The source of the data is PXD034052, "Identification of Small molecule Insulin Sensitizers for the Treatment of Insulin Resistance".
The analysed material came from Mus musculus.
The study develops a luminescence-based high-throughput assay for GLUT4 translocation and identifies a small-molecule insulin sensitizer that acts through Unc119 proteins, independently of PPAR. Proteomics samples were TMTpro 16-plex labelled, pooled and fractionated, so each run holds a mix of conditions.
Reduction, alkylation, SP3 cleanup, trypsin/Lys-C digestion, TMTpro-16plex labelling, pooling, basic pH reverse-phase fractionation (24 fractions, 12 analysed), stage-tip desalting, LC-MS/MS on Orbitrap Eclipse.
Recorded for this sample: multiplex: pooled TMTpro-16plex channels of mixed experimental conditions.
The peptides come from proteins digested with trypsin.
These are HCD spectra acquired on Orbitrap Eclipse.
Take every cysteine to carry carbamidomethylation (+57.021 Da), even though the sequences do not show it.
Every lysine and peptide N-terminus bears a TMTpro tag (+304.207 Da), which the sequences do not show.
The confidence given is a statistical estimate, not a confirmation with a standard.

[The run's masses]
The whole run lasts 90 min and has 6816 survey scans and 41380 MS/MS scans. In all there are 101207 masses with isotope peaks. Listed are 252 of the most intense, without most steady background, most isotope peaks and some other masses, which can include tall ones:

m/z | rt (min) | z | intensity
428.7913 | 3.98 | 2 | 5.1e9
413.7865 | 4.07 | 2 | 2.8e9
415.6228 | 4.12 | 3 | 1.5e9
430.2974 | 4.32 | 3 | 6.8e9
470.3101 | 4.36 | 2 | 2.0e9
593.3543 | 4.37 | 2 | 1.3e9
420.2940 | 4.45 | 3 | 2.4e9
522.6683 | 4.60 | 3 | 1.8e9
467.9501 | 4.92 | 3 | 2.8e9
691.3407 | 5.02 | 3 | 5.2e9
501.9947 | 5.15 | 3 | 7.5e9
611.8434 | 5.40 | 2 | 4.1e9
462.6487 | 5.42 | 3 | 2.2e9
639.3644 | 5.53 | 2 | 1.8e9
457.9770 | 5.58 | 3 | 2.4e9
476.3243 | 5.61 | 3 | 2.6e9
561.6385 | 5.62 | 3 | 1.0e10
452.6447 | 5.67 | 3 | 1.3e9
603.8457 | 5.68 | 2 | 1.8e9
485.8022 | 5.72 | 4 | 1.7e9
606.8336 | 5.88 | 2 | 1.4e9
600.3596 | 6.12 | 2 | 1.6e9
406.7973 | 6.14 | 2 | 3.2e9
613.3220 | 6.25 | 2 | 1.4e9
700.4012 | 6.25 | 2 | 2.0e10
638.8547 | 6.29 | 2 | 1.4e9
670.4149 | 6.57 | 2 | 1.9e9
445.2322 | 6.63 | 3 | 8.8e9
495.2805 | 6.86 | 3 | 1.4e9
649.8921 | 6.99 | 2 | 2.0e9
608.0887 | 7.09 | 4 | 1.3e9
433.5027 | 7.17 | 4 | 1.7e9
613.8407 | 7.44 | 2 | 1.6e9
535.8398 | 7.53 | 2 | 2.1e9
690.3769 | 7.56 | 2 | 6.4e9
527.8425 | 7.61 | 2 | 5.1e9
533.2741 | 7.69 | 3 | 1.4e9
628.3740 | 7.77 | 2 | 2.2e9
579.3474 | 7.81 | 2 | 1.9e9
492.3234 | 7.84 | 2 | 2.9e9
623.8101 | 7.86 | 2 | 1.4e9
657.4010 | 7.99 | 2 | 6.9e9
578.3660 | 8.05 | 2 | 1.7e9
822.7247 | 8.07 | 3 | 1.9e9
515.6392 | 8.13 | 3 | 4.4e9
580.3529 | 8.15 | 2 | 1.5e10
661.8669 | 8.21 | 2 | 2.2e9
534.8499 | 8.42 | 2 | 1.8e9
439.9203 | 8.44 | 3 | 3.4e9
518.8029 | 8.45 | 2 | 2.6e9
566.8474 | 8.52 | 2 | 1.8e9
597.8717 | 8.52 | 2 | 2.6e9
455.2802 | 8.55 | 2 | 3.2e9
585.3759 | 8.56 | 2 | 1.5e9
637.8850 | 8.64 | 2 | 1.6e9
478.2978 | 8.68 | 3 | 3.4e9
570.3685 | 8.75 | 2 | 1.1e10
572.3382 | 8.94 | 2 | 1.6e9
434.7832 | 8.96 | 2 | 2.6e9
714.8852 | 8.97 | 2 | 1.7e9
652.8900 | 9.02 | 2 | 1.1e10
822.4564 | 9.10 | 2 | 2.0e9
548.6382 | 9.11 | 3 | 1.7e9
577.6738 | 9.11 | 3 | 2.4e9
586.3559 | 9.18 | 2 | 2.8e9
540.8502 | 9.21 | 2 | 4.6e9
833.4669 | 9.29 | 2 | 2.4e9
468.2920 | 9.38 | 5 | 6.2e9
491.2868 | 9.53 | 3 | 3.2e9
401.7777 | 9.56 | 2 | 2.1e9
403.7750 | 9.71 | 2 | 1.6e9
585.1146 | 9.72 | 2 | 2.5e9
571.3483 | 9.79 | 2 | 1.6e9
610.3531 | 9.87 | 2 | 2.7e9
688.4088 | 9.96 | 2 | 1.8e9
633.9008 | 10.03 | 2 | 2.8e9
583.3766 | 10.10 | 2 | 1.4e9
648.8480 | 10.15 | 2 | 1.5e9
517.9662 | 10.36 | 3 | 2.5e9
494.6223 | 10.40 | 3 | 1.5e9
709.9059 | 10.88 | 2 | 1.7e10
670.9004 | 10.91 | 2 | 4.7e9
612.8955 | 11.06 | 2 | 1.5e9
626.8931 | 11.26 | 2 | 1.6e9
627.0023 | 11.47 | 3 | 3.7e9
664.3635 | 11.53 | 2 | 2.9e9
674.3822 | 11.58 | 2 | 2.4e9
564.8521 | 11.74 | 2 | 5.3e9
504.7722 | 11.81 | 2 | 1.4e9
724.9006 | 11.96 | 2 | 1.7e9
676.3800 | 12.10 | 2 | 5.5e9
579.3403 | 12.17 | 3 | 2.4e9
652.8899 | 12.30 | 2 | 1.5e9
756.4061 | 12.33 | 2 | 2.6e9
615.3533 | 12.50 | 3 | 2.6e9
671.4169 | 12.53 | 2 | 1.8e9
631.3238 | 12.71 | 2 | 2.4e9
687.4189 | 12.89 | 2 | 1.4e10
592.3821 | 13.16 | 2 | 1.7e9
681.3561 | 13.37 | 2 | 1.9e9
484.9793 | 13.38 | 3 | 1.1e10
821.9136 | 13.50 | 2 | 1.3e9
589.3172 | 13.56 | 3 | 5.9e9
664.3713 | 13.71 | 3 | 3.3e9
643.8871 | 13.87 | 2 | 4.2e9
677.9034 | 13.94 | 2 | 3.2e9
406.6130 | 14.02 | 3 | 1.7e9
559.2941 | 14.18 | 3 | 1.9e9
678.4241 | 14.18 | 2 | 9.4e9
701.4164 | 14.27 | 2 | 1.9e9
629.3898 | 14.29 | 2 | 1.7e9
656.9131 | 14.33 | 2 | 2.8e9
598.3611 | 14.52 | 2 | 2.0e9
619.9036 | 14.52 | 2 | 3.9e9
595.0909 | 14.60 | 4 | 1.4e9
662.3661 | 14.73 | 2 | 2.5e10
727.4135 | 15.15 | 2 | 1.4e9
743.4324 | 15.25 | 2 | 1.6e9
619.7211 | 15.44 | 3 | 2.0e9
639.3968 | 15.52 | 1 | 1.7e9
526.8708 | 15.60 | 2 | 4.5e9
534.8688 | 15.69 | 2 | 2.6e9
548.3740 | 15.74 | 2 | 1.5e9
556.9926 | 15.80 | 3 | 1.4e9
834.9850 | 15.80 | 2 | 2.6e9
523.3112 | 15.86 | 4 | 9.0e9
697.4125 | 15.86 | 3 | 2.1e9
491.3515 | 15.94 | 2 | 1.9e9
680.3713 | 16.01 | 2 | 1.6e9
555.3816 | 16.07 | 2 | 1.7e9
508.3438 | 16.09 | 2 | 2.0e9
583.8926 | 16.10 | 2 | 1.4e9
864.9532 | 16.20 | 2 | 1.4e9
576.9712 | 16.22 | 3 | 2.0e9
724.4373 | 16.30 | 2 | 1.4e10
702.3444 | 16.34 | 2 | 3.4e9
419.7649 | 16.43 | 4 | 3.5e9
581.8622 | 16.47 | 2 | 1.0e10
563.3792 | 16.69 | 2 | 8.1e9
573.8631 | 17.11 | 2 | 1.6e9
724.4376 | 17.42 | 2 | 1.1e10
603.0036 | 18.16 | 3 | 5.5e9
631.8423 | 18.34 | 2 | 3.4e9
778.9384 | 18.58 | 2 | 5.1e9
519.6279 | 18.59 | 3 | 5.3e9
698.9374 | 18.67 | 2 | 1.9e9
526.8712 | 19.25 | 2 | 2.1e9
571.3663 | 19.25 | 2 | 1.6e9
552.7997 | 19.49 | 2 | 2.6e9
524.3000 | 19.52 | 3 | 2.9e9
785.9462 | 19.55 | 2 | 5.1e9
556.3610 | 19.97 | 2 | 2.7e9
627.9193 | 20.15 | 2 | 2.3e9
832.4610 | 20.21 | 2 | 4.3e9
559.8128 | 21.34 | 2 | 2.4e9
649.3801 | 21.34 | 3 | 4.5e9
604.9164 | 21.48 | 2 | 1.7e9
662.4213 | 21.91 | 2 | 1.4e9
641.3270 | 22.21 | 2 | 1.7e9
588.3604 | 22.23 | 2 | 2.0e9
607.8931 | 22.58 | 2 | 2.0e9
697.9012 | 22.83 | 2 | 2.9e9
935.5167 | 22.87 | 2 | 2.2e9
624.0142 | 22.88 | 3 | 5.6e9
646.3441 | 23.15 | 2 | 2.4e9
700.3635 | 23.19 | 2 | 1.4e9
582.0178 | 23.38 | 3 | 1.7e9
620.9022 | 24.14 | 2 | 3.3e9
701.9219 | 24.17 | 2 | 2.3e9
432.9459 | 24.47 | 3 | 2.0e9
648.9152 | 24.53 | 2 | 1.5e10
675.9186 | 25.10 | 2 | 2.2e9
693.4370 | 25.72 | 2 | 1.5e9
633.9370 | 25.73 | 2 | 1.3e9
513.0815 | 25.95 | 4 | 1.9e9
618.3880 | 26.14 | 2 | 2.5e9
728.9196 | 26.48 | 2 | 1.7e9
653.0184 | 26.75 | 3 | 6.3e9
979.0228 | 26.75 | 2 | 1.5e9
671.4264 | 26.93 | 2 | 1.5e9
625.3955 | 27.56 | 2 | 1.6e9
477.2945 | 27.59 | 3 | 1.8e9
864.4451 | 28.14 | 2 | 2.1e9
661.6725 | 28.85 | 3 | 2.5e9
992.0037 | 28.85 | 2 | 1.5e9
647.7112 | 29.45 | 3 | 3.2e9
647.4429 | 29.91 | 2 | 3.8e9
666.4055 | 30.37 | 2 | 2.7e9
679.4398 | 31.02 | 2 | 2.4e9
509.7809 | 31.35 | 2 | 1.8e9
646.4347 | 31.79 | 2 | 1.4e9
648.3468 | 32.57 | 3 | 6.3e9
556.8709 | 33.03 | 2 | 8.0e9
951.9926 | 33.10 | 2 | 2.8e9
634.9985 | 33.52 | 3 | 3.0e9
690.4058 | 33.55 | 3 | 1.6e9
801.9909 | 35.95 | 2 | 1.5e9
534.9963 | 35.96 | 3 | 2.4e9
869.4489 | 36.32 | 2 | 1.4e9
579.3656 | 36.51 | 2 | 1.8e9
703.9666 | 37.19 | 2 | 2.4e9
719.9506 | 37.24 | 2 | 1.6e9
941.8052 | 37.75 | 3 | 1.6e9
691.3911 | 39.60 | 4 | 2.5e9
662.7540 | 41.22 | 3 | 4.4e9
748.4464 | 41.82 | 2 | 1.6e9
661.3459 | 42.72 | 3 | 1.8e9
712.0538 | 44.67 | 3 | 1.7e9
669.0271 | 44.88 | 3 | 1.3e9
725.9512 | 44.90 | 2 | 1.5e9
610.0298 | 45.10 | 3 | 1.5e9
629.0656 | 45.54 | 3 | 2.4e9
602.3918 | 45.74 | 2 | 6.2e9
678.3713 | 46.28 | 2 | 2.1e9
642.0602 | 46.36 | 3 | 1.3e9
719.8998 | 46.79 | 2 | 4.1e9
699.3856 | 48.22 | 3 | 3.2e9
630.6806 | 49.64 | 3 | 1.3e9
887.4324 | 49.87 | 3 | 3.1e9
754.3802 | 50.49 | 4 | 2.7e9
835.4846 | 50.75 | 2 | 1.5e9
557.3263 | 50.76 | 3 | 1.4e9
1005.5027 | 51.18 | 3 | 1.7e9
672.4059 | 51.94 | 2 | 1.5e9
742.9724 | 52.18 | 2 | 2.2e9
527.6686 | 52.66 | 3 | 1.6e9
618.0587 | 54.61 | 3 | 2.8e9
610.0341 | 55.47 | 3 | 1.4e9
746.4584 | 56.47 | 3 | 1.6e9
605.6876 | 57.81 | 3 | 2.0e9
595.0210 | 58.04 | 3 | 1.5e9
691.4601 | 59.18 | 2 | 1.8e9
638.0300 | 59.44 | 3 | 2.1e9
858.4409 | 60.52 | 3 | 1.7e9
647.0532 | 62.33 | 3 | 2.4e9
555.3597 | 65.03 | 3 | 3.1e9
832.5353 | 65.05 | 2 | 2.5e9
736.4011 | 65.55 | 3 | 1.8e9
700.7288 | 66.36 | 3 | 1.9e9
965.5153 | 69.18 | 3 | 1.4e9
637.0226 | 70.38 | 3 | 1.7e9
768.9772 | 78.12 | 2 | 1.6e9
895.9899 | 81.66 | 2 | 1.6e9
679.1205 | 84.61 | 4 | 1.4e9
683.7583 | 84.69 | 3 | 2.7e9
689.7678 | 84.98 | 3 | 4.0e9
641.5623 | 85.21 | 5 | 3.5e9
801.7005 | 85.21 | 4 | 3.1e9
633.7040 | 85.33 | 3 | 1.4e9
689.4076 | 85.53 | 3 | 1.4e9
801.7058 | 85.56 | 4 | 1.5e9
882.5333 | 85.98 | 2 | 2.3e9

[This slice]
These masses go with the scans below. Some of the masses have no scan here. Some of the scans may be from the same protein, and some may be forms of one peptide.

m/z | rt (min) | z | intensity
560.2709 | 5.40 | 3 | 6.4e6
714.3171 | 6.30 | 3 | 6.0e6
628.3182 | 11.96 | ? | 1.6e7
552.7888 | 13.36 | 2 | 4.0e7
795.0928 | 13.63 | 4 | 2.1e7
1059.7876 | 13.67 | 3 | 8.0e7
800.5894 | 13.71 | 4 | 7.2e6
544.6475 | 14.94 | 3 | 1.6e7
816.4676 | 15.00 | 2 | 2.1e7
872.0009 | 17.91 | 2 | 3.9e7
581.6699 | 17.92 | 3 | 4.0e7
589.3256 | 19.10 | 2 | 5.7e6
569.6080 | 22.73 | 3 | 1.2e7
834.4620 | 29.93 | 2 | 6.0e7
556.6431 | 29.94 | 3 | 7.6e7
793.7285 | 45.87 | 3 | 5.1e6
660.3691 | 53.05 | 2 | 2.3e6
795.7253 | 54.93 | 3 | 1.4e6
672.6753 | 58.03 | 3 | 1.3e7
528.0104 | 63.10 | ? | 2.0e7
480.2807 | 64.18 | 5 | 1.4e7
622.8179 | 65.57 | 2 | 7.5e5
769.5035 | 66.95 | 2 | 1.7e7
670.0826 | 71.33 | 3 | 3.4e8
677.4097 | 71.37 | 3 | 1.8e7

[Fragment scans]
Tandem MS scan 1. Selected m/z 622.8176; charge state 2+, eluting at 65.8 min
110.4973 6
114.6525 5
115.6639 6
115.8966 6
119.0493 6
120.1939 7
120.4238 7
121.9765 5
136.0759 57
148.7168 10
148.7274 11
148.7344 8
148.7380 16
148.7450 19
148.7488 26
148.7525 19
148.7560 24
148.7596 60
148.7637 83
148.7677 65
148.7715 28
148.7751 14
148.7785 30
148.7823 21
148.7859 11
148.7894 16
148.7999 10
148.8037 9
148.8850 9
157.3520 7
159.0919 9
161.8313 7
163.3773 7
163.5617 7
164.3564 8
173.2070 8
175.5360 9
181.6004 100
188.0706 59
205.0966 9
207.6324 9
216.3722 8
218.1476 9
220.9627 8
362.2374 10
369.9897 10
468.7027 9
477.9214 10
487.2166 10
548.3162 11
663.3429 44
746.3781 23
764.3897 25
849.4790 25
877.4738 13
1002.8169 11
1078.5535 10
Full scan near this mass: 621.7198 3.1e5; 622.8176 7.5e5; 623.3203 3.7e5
Peak identities: immonium Y (136.08); immonium W (159.09); y1 (205.10); b1 (362.24); b2 (548.32); b3 (663.34); b4-H2O (746.38); b4 (764.39); a5 (849.48); b5 (877.47)
Assignment: GWDTLYW
Match confidence: confident
From: Prolow-density lipoprotein receptor-related protein 1 (Lrp1, Q91ZX7)

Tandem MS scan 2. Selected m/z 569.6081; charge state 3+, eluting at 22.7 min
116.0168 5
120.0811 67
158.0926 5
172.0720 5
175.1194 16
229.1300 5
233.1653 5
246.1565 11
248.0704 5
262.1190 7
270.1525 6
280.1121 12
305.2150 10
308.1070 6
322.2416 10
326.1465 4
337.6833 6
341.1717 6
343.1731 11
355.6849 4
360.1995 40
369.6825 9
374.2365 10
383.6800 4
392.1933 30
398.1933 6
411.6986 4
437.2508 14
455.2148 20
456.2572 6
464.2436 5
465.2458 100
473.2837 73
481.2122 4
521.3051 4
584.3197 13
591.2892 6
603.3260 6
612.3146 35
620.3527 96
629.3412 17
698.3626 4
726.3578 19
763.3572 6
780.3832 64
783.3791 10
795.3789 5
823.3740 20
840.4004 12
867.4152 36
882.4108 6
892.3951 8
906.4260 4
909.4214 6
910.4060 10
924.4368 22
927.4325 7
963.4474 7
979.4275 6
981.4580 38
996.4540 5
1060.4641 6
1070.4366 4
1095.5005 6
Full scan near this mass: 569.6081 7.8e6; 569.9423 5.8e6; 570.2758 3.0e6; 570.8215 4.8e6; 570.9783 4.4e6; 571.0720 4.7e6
Peak identities: immonium F (120.08); y1-NH3 (158.09); internal NG (172.07); y1 (175.12); y2-NH3 (229.13); y2 (246.16); internal SC (248.07); internal FN (262.12); internal CF-CO (280.11); cleaved tag (305.22); internal CF (308.11); y3-NH3 (343.17); y3 (360.20); a1 (437.25); y4-NH3 (456.26); b1 (465.25); y4 (473.28); a2 (584.32); y5-NH3 (603.33); b2 (612.31); y5 (620.35); a3 (698.36); b3 (726.36); y6-NH3 (763.36); y6 (780.38); b4 (783.38); b5-NH3 (823.37); b5 (840.40); y7 (867.42); y8-H2O (906.43); b6-H2O (909.42); b6-NH3 (910.41); y8 (924.44); b6 (927.43); y9-H2O (963.45); y9 (981.46); b7-NH3 (1070.44); y10 (1095.50)
Assignment: CFNGGSCFLNAR
Match confidence: confident
From: Prolow-density lipoprotein receptor-related protein 1 (Lrp1, Q91ZX7)

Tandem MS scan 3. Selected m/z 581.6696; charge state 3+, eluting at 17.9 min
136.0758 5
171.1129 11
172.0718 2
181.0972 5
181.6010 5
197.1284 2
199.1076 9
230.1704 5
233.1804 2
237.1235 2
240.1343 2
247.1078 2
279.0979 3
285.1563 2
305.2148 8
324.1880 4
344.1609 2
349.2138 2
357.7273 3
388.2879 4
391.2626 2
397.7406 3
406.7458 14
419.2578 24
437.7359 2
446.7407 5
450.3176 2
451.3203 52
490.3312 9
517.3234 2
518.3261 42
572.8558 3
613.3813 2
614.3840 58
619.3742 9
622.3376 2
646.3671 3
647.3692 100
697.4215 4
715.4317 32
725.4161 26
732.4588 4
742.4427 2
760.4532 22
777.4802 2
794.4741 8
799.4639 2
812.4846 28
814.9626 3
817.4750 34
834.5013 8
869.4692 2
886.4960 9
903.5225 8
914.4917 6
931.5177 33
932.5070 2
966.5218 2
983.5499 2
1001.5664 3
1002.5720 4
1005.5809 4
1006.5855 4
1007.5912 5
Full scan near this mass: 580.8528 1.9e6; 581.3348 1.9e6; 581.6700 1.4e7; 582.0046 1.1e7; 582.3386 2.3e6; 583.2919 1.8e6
Peak identities: immonium Y (136.08); internal IG (171.11); internal GN (172.07); internal PT-H2O (181.10); internal PT (199.11); internal IGN (285.16); cleaved tag (305.21); y3-H2O²⁺ (349.21); a1 (391.26); y4-H2O²⁺ (397.74); y4²⁺ (406.75); b1 (419.26); y1 (451.32); a2 (490.33); b2 (518.33); y2 (614.38); a3 (619.37); b3 (647.37); y3-H2O (697.42); y3 (715.43); a4 (732.46); b4-H2O (742.44); b4 (760.45); y4-H2O (794.47); b5-H2O (799.46); y4 (812.48); b5 (817.48); a6 (903.52); b6-NH3 (914.49); b6 (931.52); y6-NH3 (966.52); y6 (983.55)
Assignment: NVEIGNPTYK
Match confidence: confident
From: Prolow-density lipoprotein receptor-related protein 1 (Lrp1, Q91ZX7)

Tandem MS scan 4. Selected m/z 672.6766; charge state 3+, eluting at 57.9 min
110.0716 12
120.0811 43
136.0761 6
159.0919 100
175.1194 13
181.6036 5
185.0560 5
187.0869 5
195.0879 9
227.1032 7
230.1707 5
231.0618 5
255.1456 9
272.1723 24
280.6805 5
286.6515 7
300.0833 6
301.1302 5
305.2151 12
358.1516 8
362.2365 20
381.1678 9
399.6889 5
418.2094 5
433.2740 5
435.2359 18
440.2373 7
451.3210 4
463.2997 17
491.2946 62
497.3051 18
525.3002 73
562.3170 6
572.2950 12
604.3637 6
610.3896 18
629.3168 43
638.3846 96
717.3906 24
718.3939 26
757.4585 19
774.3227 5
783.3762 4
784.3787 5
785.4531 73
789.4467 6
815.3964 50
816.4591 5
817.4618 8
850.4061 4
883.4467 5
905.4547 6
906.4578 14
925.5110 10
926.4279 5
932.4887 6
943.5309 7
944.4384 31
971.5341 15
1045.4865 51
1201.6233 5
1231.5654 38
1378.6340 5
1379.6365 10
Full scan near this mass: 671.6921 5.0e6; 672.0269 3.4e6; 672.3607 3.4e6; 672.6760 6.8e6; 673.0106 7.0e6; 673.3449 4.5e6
Peak identities: immonium H (110.07); immonium F (120.08); immonium Y (136.08); immonium W (159.09); y1 (175.12); internal GH (195.09); y2-NH3 (255.15); y2 (272.17); y4²⁺ (286.65); internal HY (301.13); cleaved tag (305.22); internal GHY (358.15); b1 (362.24); internal WGH (381.17); y6-NH3²⁺ (399.69); y3-NH3 (418.21); y3 (435.24); a2 (497.31); b2 (525.30); y4 (572.30); a3 (610.39); y5 (629.32); b3 (638.38); a4 (757.46); b4 (785.45); y6 (815.40); y7-H2O (926.43); y7 (944.44); b5 (971.53); y8 (1045.49); b7 (1201.62); y9 (1231.57); y10 (1378.63)
Assignment: GYLFWTEWGHYPR
Match confidence: confident
From: Prolow-density lipoprotein receptor-related protein 1 (Lrp1, Q91ZX7)

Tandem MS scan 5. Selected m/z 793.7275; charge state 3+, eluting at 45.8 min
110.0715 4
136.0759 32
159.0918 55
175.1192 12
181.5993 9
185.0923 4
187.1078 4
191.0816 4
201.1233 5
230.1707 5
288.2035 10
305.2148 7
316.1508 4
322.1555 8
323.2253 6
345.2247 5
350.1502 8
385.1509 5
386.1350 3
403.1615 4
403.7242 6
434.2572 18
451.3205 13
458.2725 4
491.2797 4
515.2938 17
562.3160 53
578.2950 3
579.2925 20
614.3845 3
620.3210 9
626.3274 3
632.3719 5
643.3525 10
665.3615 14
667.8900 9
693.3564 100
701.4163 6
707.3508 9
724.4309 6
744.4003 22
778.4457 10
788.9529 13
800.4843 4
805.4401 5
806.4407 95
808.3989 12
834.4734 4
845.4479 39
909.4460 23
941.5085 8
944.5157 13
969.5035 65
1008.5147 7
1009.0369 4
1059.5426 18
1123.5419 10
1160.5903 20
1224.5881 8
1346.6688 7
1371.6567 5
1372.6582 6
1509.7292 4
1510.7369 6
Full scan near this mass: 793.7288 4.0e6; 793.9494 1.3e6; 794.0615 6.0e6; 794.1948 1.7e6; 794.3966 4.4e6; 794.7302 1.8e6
Peak identities: immonium Y (136.08); immonium W (159.09); y1 (175.12); internal VT (201.12); y2 (288.20); cleaved tag (305.21); internal TDV (316.15); internal YW-CO (322.16); internal YW (350.15); internal WTD-H2O (385.15); internal WTD (403.16); b1 (434.26); y4-CH4SO (458.27); y5-CH4SO (515.29); b2 (562.32); y5 (579.29); y6-CH4SO (643.35); a3 (665.36); b3 (693.36); y6 (707.35); y7-CH4SO (744.40); a4 (778.45); b4 (806.44); y7 (808.40); y8-CH4SO (845.45); y8 (909.45); a5 (941.51); y9-CH4SO (944.52); b5 (969.50); y9 (1008.51); y10-CH4SO (1059.54); y10 (1123.54); y11-CH4SO (1160.59); y11 (1224.59); y12-CH4SO (1346.67); b8 (1371.66); b8 iso1 (1372.66); y13-CH4SO (1509.73); y13-CH4SO iso1 (1510.74)
Assignment: EQMIYWTDVTTQGSM(+15.99)IR
Match confidence: confident
From: Prolow-density lipoprotein receptor-related protein 1 (Lrp1, Q91ZX7)

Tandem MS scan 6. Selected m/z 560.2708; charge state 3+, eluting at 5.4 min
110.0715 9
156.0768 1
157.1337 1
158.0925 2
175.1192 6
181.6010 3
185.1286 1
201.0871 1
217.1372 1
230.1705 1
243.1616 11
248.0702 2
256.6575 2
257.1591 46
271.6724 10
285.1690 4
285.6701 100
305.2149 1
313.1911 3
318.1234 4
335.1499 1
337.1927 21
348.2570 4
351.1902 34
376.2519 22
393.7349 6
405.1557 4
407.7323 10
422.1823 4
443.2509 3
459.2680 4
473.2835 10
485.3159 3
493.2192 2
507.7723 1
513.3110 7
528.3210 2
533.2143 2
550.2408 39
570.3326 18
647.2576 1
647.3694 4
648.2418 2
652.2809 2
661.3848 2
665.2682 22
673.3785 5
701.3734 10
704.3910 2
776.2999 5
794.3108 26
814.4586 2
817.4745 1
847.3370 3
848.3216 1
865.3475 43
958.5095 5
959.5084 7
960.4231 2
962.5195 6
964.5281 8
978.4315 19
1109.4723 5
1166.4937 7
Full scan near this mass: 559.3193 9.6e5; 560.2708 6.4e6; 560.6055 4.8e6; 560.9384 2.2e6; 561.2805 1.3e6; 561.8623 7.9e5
Peak identities: immonium H (110.07); internal LA-CO (157.13); y1-NH3 (158.09); y1 (175.12); internal LA (185.13); internal AE (201.09); internal SC (248.07); b2²⁺ (257.16); b3²⁺ (285.67); cleaved tag (305.21); y2-NH3 (318.12); y2 (335.15); a1 (348.26); b4²⁺ (351.19); b1 (376.25); y3-NH3 (405.16); b5²⁺ (407.73); y3 (422.18); b6²⁺ (443.25); a2 (485.32); y4 (493.22); b7²⁺ (507.77); b2 (513.31); y5-NH3 (533.21); y5 (550.24); b3 (570.33); y6-H2O (647.26); y6-NH3 (648.24); y12²⁺ (652.28); y6 (665.27); a4 (673.38); b4 (701.37); y7-H2O (776.30); y7 (794.31); b5 (814.46); y8-H2O (847.34); y8-NH3 (848.32); y8 (865.35); y9-H2O (960.42); y9 (978.43); y10 (1109.47); y11 (1166.49)
Assignment: AHGMLAEDGASCR
Match confidence: confident
From: Prolow-density lipoprotein receptor-related protein 1 (Lrp1, Q91ZX7)

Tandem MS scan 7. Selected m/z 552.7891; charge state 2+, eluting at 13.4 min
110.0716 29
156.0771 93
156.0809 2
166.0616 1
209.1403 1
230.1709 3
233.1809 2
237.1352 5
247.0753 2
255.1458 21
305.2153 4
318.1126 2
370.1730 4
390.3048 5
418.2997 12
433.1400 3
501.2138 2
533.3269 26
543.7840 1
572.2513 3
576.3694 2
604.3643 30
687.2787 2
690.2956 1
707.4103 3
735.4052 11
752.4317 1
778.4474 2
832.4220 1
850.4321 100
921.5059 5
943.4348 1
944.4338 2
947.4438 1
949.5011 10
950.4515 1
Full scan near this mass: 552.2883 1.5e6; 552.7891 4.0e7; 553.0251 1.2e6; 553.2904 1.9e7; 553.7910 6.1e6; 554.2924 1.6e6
Peak identities: immonium H (110.07); y1 (156.08); y2-H2O (237.14); internal MD (247.08); y2 (255.15); cleaved tag (305.22); internal DAM (318.11); y3 (370.17); a1 (390.30); b1 (418.30); internal DAMD (433.14); y4 (501.21); b2 (533.33); parent-H2O²⁺ (543.78); y5 (572.25); a3 (576.37); b3 (604.36); y6 (687.28); a4 (707.41); b4 (735.41); b5-H2O (832.42); b5 (850.43); a6 (921.51); b6 (949.50)
Assignment: IDAMDVH
Match confidence: confident
From: Prolow-density lipoprotein receptor-related protein 1 (Lrp1, Q91ZX7)

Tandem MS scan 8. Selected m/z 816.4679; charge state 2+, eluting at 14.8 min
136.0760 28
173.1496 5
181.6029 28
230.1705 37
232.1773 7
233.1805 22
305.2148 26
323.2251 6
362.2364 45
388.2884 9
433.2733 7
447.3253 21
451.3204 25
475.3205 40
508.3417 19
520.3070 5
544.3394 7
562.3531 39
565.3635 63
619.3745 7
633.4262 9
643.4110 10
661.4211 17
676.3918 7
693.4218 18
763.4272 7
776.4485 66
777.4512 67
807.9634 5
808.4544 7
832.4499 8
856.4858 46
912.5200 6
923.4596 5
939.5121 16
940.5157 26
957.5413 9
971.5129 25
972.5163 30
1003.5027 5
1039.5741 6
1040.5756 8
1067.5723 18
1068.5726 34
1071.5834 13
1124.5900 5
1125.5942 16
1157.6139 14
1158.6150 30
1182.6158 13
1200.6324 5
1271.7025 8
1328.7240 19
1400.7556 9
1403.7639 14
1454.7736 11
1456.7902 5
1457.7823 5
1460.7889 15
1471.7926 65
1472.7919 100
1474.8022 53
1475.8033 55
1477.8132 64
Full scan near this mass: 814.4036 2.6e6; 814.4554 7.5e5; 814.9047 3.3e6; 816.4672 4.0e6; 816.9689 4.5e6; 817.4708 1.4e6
Peak identities: immonium Y (136.08); cleaved tag (305.21); b1 (362.24); a2 (447.33); y1 (451.32); b2 (475.32); y2 (508.34); b3-H2O (544.34); b3 (562.35); y3 (565.36); a4 (633.43); b4-H2O (643.41); b4 (661.42); y4-NH3 (676.39); y4 (693.42); b5 (776.45); b5 iso1 (777.45); y5 (856.49); b6 (939.51); y6 (971.51); y6 iso1 (972.52); a7 (1039.57); b7 (1067.57); b8 (1124.59); y8 (1157.61)
Assignment: GISVDYQGGK
Match confidence: confident
From: Prolow-density lipoprotein receptor-related protein 1 (Lrp1, Q91ZX7)

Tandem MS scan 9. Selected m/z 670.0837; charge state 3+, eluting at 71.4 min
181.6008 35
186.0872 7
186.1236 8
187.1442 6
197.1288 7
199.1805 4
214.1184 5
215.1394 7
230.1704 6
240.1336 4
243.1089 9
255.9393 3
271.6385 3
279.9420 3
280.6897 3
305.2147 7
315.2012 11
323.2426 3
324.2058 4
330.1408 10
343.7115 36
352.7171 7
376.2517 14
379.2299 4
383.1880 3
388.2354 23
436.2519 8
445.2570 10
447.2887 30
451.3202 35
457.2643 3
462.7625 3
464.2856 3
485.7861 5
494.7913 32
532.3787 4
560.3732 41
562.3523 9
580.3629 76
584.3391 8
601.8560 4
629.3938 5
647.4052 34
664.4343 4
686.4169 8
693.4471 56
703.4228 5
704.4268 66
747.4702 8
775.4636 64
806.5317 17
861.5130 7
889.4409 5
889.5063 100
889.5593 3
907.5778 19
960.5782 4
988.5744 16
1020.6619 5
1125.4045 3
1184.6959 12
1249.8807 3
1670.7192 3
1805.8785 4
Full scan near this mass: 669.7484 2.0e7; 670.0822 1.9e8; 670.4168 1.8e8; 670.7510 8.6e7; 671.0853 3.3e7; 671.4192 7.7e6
Peak identities: internal AN (186.09); internal NV-CO (186.12); internal LT-CO (187.14); internal LT-H2O (197.13); internal NV (214.12); internal LT (215.14); internal GAN (243.11); cleaved tag (305.21); internal SGAN (330.14); b1 (376.25); b2 (447.29); y1 (451.32); internal TLIE (457.26); a3 (532.38); b3 (560.37); y2-H2O (562.35); y2 (580.36); b4-H2O (629.39); b4 (647.41); b5-H2O (686.42); y3 (693.45); b5 (704.43); a6 (747.47); b6 (775.46); y4 (806.53); a7 (861.51); b7 (889.51); y5 (907.58); a8 (960.58); b8 (988.57); y6 (1020.66); b10-H2O (1184.70)
Assignment: AALSGANVLTLIEK
Match confidence: confident
From: Prolow-density lipoprotein receptor-related protein 1 (Lrp1, Q91ZX7)

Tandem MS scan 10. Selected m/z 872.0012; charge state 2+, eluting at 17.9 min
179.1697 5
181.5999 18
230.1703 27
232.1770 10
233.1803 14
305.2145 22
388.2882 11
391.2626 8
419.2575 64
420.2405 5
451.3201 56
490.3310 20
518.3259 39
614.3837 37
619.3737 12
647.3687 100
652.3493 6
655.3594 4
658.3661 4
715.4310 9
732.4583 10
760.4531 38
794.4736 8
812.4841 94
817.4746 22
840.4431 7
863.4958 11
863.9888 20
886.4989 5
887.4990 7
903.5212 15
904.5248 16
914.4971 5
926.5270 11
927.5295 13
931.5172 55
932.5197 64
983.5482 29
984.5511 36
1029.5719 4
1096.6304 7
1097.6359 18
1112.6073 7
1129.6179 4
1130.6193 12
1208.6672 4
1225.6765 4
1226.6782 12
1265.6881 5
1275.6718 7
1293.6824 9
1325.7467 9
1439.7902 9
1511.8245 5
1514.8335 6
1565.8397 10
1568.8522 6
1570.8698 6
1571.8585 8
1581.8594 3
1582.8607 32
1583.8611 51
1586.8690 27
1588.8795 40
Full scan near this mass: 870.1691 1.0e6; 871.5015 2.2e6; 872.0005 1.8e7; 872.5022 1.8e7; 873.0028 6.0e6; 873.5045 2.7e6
Same neutral mass as scan 3, in a different charge state and at about the same time. The peaks in common include that scan's b4, b5, b6, y1, y2, y3, y4 and y6.
Peak identities: cleaved tag (305.21); a1 (391.26); b1 (419.26); y1 (451.32); a2 (490.33); b2 (518.33); y2 (614.38); a3 (619.37); b3 (647.37); y3 (715.43); a4 (732.46); b4 (760.45); y4-H2O (794.47); y4 (812.48); b5 (817.47); a6 (903.52); a6 iso1 (904.52); b6-NH3 (914.50); y5 (926.53); b6 (931.52); b6 iso1 (932.52); y6 (983.55); y7 (1096.63); b8 (1129.62); y8 (1225.68)
Assignment: NVEIGNPTYK
Match confidence: confident
From: Prolow-density lipoprotein receptor-related protein 1 (Lrp1, Q91ZX7)

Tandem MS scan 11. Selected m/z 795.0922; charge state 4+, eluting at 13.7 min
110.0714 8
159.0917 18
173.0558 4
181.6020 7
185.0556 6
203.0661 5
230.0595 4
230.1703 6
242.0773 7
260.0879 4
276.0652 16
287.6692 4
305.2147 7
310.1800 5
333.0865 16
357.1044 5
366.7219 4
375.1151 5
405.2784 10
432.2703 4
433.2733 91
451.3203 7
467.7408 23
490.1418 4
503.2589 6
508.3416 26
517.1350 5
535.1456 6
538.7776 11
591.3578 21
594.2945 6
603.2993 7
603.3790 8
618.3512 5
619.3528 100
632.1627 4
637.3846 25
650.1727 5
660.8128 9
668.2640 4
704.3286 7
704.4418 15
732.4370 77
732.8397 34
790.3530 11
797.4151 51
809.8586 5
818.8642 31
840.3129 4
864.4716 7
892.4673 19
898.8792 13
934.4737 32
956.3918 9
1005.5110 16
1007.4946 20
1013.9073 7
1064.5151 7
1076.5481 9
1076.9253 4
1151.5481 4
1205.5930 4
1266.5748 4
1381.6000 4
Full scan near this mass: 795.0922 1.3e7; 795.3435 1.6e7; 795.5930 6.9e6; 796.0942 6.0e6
Peak identities: immonium H (110.07); immonium W (159.09); internal DG (173.06); internal SD-H2O (185.06); internal SD (203.07); internal DGS-H2O (242.08); internal DGS (260.09); internal CD (276.07); cleaved tag (305.21); internal CDG (333.09); internal DGSD (375.12); a1 (405.28); b1 (433.27); y1 (451.32); y5²⁺ (467.74); y6²⁺ (503.26); y2 (508.34); y7²⁺ (538.78); a2 (591.36); y8-H2O²⁺ (594.29); y8²⁺ (603.30); b2 (619.35); y3 (637.38); y9²⁺ (660.81); y10²⁺ (704.33); a3 (704.44); b3 (732.44); y11²⁺ (732.84); y12²⁺ (790.35); y4 (797.42); y13-H2O²⁺ (809.86); y13²⁺ (818.86); a4 (864.47); b4 (892.47); y14²⁺ (898.88); y5 (934.47); y15²⁺ (956.39); y6 (1005.51); b5 (1007.49); y16²⁺ (1013.91); b6 (1064.52); y7 (1076.55); y18-H2O²⁺ (1076.93); b7 (1151.55); y8 (1205.59); b8 (1266.57); b9 (1381.60)
Assignment: QWLCDGSDDCGDGSDEAAHCEGK
Match confidence: confident
From: Prolow-density lipoprotein receptor-related protein 1 (Lrp1, Q91ZX7)

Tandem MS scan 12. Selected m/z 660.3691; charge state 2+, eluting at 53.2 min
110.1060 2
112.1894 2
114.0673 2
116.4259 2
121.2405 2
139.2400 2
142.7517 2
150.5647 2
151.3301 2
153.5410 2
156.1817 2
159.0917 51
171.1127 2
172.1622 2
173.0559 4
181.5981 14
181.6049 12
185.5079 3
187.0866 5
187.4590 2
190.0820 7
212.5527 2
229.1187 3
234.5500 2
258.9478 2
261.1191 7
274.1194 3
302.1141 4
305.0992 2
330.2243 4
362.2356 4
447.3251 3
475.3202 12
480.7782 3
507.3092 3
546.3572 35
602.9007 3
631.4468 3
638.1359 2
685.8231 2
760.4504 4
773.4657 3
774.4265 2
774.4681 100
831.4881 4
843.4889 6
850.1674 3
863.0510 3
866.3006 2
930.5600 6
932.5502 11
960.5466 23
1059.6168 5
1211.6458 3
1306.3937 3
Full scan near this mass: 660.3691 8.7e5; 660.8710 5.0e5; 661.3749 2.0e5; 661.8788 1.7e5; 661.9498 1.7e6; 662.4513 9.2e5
Peak identities: immonium W (159.09); internal VA (171.11); y2-NH3 (173.06); y2 (190.08); internal ID (229.12); y3 (261.12); internal DW-CO (274.12); internal DW (302.11); b1 (362.24); a2 (447.33); b2 (475.32); b3 (546.36); b5 (774.47); a6 (932.55); b6 (960.55); b7 (1059.62)
Assignment: GIAIDWVAGN
Match confidence: confident
From: Prolow-density lipoprotein receptor-related protein 1 (Lrp1, Q91ZX7)

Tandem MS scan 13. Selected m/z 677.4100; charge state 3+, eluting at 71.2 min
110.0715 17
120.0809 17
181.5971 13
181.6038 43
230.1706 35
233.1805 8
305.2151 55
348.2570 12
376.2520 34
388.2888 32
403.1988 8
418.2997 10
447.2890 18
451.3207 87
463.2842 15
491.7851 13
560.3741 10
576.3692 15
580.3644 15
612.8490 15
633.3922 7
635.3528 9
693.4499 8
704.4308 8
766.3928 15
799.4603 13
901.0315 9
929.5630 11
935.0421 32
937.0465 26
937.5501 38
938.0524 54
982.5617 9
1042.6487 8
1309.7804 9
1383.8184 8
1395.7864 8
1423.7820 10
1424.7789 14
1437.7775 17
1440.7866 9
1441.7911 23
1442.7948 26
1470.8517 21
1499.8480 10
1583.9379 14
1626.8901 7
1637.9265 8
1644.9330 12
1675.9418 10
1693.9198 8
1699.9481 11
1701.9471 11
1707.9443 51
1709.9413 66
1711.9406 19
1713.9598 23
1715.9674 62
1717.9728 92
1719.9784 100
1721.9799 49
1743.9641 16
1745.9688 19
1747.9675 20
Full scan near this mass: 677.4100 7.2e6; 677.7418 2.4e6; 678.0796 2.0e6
Peak identities: -
Assignment: not identified

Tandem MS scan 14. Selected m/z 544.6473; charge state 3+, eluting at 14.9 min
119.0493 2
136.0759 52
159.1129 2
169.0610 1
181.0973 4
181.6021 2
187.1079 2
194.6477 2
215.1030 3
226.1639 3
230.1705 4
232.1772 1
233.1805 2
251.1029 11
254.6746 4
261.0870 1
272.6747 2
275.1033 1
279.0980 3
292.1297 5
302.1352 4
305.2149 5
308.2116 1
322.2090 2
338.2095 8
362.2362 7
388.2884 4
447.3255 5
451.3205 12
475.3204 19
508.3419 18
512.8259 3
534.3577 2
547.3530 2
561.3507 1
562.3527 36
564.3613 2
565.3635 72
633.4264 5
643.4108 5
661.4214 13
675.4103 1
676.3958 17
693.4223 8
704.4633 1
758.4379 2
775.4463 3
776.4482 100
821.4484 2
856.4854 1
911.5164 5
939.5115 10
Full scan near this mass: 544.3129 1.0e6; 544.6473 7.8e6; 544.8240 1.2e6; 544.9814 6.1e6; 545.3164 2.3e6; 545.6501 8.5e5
Same neutral mass as scan 8, at another charge and at about the same time. The peaks in common include scan 8's b4, b5, b6, y1, y2, y3, y4 and y5.
Peak identities: immonium Y (136.08); internal SV-CO (159.11); internal SV (187.11); internal VD (215.10); y1²⁺ (226.16); internal DY-CO (251.10); y2²⁺ (254.67); internal DY (279.10); internal YQ (292.13); internal SVD (302.14); cleaved tag (305.21); b1 (362.24); a2 (447.33); y1 (451.32); b2 (475.32); y2 (508.34); a3 (534.36); y3-H2O (547.35); b3 (562.35); y3 (565.36); a4 (633.43); b4-H2O (643.41); b4 (661.42); y4-H2O (675.41); y4-NH3 (676.40); y4 (693.42); b5-H2O (758.44); b5 (776.45); y5 (856.49); a6 (911.52); b6 (939.51)
Assignment: GISVDYQGGK
Match confidence: confident
From: Prolow-density lipoprotein receptor-related protein 1 (Lrp1, Q91ZX7)

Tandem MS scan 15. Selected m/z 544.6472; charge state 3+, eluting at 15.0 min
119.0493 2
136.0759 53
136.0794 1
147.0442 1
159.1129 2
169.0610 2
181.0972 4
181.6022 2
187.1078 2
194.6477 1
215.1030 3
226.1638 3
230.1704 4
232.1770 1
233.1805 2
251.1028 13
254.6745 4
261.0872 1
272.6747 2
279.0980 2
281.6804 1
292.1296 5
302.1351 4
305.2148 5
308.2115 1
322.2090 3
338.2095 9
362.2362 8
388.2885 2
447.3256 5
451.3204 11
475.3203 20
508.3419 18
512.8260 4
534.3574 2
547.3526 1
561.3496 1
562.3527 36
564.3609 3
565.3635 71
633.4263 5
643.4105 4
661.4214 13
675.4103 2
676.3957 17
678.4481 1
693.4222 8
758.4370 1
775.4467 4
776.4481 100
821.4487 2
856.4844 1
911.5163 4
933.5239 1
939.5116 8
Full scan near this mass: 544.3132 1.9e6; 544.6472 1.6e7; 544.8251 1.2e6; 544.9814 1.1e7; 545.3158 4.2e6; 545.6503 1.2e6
Same precursor as scan 14 and at about the same time. Recurring here: that scan's b6, y1, y1²⁺, y2, y2²⁺, y3, y4 and y5.
Peak identities: immonium Y (136.08); internal SV-CO (159.11); internal SV (187.11); internal VD (215.10); y1²⁺ (226.16); internal DY-CO (251.10); y2²⁺ (254.67); internal DY (279.10); internal YQ (292.13); internal SVD (302.14); cleaved tag (305.21); b1 (362.24); a2 (447.33); y1 (451.32); b2 (475.32); y2 (508.34); a3 (534.36); y3-H2O (547.35); b3 (562.35); y3 (565.36); a4 (633.43); b4-H2O (643.41); b4 (661.42); y4-H2O (675.41); y4-NH3 (676.40); y4 (693.42); b5-H2O (758.44); b5 (776.45); y5 (856.48); a6 (911.52); b6 (939.51)
Assignment: GISVDYQGGK
Match confidence: confident
From: Prolow-density lipoprotein receptor-related protein 1 (Lrp1, Q91ZX7)

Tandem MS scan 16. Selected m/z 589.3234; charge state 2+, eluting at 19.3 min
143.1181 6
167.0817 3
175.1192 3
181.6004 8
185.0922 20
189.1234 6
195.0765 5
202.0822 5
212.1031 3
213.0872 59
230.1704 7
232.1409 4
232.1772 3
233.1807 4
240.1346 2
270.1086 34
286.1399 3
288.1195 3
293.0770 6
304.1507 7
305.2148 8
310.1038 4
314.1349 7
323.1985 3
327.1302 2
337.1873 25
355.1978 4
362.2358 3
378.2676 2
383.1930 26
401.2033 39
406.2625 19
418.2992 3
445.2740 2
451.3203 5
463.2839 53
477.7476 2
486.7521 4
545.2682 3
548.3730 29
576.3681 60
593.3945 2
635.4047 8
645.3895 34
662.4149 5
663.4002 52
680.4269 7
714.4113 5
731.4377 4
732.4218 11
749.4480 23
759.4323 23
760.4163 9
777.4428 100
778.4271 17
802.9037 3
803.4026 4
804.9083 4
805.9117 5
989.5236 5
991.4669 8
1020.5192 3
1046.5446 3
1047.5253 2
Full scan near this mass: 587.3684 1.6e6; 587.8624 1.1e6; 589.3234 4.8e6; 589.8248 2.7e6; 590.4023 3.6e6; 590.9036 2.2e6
Peak identities: internal PD-CO (185.09); y2 (189.12); internal SN (202.08); internal NP (212.10); internal PD (213.09); internal PDG (270.11); y3-H2O (286.14); y3 (304.15); cleaved tag (305.21); internal NPD (327.13); a1 (378.27); y4-H2O (383.19); y4 (401.20); b1 (406.26); b2-H2O (445.27); b2 (463.28); a3 (548.37); b3 (576.37); a4 (635.40); b4-H2O (645.39); b4 (663.40); a5 (749.45); b5-H2O (759.43); b5-NH3 (760.42); b5 (777.44); b7 (989.52); b8 (1046.54)
Assignment: TGLSNPDGL
Match confidence: confident
From: Prolow-density lipoprotein receptor-related protein 1 (Lrp1, Q91ZX7)

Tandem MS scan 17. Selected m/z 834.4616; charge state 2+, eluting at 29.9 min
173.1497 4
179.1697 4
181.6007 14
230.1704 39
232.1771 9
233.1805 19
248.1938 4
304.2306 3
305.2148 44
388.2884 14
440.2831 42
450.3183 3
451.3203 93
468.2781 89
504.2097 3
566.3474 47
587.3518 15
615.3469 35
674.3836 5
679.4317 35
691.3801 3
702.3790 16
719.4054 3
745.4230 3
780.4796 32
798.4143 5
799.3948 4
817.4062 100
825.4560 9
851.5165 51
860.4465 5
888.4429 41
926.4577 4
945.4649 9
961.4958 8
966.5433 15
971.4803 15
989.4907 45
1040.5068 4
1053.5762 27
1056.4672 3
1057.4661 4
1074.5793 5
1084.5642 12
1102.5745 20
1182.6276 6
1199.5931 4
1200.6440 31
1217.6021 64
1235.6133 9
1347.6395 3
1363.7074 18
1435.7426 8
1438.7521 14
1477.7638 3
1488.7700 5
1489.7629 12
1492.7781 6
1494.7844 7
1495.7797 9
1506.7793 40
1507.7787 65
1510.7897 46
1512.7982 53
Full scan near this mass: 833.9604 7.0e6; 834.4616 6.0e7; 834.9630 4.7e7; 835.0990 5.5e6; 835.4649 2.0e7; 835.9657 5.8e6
Peak identities: cleaved tag (305.21); a1 (440.28); y1 (451.32); b1 (468.28); y2 (566.35); a2 (587.35); b2 (615.35); a3 (674.38); y3 (679.43); b3 (702.38); y4 (780.48); b4-H2O (799.39); b4 (817.41); parent-H2O²⁺ (825.46); y5 (851.52); a5 (860.45); b5 (888.44); a6 (961.50); y6 (966.54); b6-H2O (971.48); b6 (989.49); y7 (1053.58); a7 (1074.58); b7-H2O (1084.56); b7 (1102.57); y8-H2O (1182.63); b8-H2O (1199.59); y8 (1200.64); b8 (1217.60)
Assignment: YFSDATLDK
Match confidence: confident
From: Prolow-density lipoprotein receptor-related protein 1 (Lrp1, Q91ZX7)

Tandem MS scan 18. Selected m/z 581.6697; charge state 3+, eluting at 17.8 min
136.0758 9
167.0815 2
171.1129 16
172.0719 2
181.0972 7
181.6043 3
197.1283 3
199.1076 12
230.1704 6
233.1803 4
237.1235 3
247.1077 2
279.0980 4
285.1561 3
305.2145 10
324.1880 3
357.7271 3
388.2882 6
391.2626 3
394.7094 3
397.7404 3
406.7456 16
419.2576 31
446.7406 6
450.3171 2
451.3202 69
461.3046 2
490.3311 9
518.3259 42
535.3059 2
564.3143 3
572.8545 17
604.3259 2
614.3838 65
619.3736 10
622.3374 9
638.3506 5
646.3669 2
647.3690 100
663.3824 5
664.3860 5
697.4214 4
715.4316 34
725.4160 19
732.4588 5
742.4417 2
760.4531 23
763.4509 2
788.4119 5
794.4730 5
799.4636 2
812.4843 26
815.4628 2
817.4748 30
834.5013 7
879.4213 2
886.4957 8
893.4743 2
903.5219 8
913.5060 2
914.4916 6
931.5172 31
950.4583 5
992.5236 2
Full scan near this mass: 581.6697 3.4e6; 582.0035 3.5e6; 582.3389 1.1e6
Same precursor as scan 3 and at about the same time. Recurring here: that scan's b4, b5, b6, y1, y2, y3, y4 and y4²⁺.
Peak identities: immonium Y (136.08); internal IG (171.11); internal GN (172.07); internal PT-H2O (181.10); internal PT (199.11); internal IGN (285.16); cleaved tag (305.21); a1 (391.26); y4-H2O²⁺ (397.74); y4²⁺ (406.75); b1 (419.26); y1 (451.32); a2 (490.33); b2 (518.33); y2 (614.38); a3 (619.37); b3 (647.37); y3-H2O (697.42); y3 (715.43); a4 (732.46); b4-H2O (742.44); b4 (760.45); y4-H2O (794.47); b5-H2O (799.46); y4 (812.48); b5 (817.47); a6 (903.52); b6-H2O (913.51); b6-NH3 (914.49); b6 (931.52)
Assignment: NVEIGNPTYK
Match confidence: confident
From: Prolow-density lipoprotein receptor-related protein 1 (Lrp1, Q91ZX7)

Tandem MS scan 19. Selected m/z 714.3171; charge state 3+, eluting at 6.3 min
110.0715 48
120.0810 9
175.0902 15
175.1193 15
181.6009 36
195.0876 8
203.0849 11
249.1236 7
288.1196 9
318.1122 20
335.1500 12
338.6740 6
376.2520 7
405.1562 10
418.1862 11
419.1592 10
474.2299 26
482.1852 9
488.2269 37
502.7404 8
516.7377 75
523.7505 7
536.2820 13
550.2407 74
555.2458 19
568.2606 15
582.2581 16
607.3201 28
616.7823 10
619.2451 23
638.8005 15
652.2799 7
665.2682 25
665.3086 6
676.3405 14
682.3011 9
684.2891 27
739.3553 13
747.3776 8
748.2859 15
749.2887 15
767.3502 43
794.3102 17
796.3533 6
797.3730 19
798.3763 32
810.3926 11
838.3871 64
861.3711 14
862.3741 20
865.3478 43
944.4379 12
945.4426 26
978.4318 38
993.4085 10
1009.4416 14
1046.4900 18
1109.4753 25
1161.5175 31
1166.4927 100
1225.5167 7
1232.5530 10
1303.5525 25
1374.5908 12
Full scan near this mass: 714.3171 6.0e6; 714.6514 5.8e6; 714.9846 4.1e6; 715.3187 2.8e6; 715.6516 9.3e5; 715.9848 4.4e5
Against scan 6, the neutral mass is about 462.14 Da heavier. Shared peaks include scan 6's y5, y6, y7, y8, y9, y10, y11 and y12²⁺. Moved by the same mass, divided by the ion's charge: scan 6's b2²⁺ to 488.23 (b6²⁺ here), b3²⁺ to 516.74 (b7²⁺ here), b4²⁺ to 582.26 (b8²⁺ here), b5²⁺ to 638.80 (b9²⁺ here).
Peak identities: immonium H (110.07); y1 (175.12); internal HG (195.09); y2 (335.15); b1 (376.25); y3-NH3 (405.16); b6²⁺ (488.23); b7²⁺ (516.74); b2 (536.28); y5 (550.24); b8²⁺ (582.26); b3 (607.32); b9²⁺ (638.80); y12²⁺ (652.28); y6 (665.27); b10-H2O²⁺ (665.31); a4 (739.36); b4 (767.35); y7 (794.31); b12²⁺ (796.35); a5 (810.39); b5 (838.39); y8 (865.35); y9 (978.43); y10 (1109.48); y11 (1166.49); y12 (1303.55); y13 (1374.59)
Assignment: ACACAHGMLAEDGASCR
Match confidence: confident
From: Prolow-density lipoprotein receptor-related protein 1 (Lrp1, Q91ZX7)

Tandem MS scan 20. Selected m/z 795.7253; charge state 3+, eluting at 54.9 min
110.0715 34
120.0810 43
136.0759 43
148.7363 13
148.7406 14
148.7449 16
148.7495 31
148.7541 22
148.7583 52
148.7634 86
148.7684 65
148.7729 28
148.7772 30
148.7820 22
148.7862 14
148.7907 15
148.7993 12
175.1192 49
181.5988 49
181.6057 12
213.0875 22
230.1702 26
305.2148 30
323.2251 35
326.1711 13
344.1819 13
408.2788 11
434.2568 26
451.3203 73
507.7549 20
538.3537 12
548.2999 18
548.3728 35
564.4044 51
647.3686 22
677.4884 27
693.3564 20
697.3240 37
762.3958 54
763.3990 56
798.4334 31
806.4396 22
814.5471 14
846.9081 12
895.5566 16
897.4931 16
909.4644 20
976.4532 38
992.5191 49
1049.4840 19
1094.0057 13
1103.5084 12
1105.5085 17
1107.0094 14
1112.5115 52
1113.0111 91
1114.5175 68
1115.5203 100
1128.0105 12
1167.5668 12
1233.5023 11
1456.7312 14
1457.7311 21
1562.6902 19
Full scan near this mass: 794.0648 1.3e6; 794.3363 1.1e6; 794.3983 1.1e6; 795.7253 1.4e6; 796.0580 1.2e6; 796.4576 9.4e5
Peak identities: immonium Y (136.08); y1 (175.12); cleaved tag (305.21); b1 (434.26); b3 (693.36); b4 (806.44); y14²⁺ (846.91); y16²⁺ (976.45); y9 (992.52); y10-NH3 (1112.51); y13-NH3 (1562.69)
Assignment: EQMIYWTDVTTQGSMIR plus a sodium ion in place of a proton (+21.982 Da), site not determined
Match confidence: doubtful
From: Prolow-density lipoprotein receptor-related protein 1 (Lrp1, Q91ZX7), if the peptide is right

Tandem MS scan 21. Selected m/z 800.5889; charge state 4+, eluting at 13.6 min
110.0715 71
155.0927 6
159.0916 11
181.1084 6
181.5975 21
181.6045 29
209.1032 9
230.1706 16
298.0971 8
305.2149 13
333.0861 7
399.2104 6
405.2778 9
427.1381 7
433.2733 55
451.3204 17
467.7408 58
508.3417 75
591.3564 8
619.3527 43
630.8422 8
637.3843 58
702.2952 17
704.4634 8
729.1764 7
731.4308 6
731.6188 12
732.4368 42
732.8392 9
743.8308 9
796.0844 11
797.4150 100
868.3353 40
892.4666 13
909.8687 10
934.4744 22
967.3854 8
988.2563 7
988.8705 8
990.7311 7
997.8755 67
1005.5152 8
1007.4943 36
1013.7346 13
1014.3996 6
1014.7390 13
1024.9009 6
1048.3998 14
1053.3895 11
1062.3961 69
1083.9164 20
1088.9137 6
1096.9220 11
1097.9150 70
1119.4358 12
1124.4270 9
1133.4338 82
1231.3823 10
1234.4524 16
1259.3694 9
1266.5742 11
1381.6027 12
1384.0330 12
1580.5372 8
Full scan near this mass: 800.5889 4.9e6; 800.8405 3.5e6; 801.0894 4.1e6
Against scan 11, the neutral mass is about 21.99 Da heavier. Recurring here: that scan's y1, y2, y3, y4, y5, y5²⁺, y6 and y11²⁺. Shifted by that mass, divided by the ion's charge: scan 11's y14²⁺ to 909.87, y15²⁺ to 967.39, y16²⁺ to 1024.90.
Peak identities: immonium H (110.07); immonium W (159.09); internal AH-CO (181.11); internal AH (209.10); internal HC (298.10); cleaved tag (305.21); internal CDG (333.09); y4²⁺ (399.21); a1 (405.28); internal HCE (427.14); b1 (433.27); y1 (451.32); y5²⁺ (467.74); y2 (508.34); a2 (591.36); b2 (619.35); y3 (637.38); y18³⁺ (731.62); b3 (732.44); y11²⁺ (732.84); parent-H2O⁴⁺ (796.08); y4 (797.42); b4 (892.47); y14²⁺ (909.87); y5 (934.47); y15²⁺ (967.39); y6 (1005.52); b5 (1007.49); y16²⁺ (1024.90); y18²⁺ (1096.92); y20²⁺ (1234.45); b8 (1266.57); b9 (1381.60); y22²⁺ (1384.03)
Assignment: QWLCDGSDDCGDGSDEAAHCEGK and a sodium ion in place of a proton (+21.982 Da), position not fixed by the fragments
Match confidence: fairly confident
From: Prolow-density lipoprotein receptor-related protein 1 (Lrp1, Q91ZX7)

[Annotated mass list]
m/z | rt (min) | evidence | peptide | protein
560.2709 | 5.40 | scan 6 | AHGMLAEDGASCR | Lrp1
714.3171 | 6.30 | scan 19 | ACACAHGMLAEDGASCR | Lrp1
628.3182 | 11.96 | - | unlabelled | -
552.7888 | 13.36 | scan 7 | IDAMDVH | Lrp1
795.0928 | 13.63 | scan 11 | QWLCDGSDDCGDGSDEAAHCEGK | Lrp1
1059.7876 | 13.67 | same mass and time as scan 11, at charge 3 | QWLCDGSDDCGDGSDEAAHCEGK | Lrp1
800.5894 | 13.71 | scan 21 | QWLCDGSDDCGDGSDEAAHCEGK + a sodium ion in place of a proton (+21.982 Da) (site open) | Lrp1
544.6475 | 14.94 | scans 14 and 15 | GISVDYQGGK | Lrp1
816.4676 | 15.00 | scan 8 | GISVDYQGGK | Lrp1
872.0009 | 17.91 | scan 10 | NVEIGNPTYK | Lrp1
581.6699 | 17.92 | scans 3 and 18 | NVEIGNPTYK | Lrp1
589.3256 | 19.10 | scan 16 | TGLSNPDGL | Lrp1
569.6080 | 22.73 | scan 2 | CFNGGSCFLNAR | Lrp1
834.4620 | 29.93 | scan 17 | YFSDATLDK | Lrp1
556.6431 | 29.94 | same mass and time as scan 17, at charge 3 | YFSDATLDK | Lrp1
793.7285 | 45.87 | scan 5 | EQMIYWTDVTTQGSM(+15.99)IR | Lrp1
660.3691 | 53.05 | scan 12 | GIAIDWVAGN | Lrp1
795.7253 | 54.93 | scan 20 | EQMIYWTDVTTQGSMIR + a sodium ion in place of a proton (+21.982 Da) (site open) (only a guess) | Lrp1, if the peptide is right
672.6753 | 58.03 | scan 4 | GYLFWTEWGHYPR | Lrp1
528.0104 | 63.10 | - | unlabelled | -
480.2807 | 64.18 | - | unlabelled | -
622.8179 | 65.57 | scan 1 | GWDTLYW | Lrp1
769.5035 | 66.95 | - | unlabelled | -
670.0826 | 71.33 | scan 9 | AALSGANVLTLIEK | Lrp1
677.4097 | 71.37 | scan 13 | unlabelled | -

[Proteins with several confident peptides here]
- Scans 1, 2, 3, 4, 5, 6, 7, 8, 9, 10, 11, 12, 14, 15, 16, 17, 18, 19 and 21: 14 peptides of Prolow-density lipoprotein receptor-related protein 1 (Lrp1, Q91ZX7). These scans cover residues 2021-2033, 2057-2066, 2180-2196, 2294-2300, 2362-2375, 2393-2401, 2751-2773, 3069-3085, 3100-3108, 3903-3909, 3963-3972, 4205-4216 and 4466-4475 of its 4545 residues. Scan 20 may belong here too.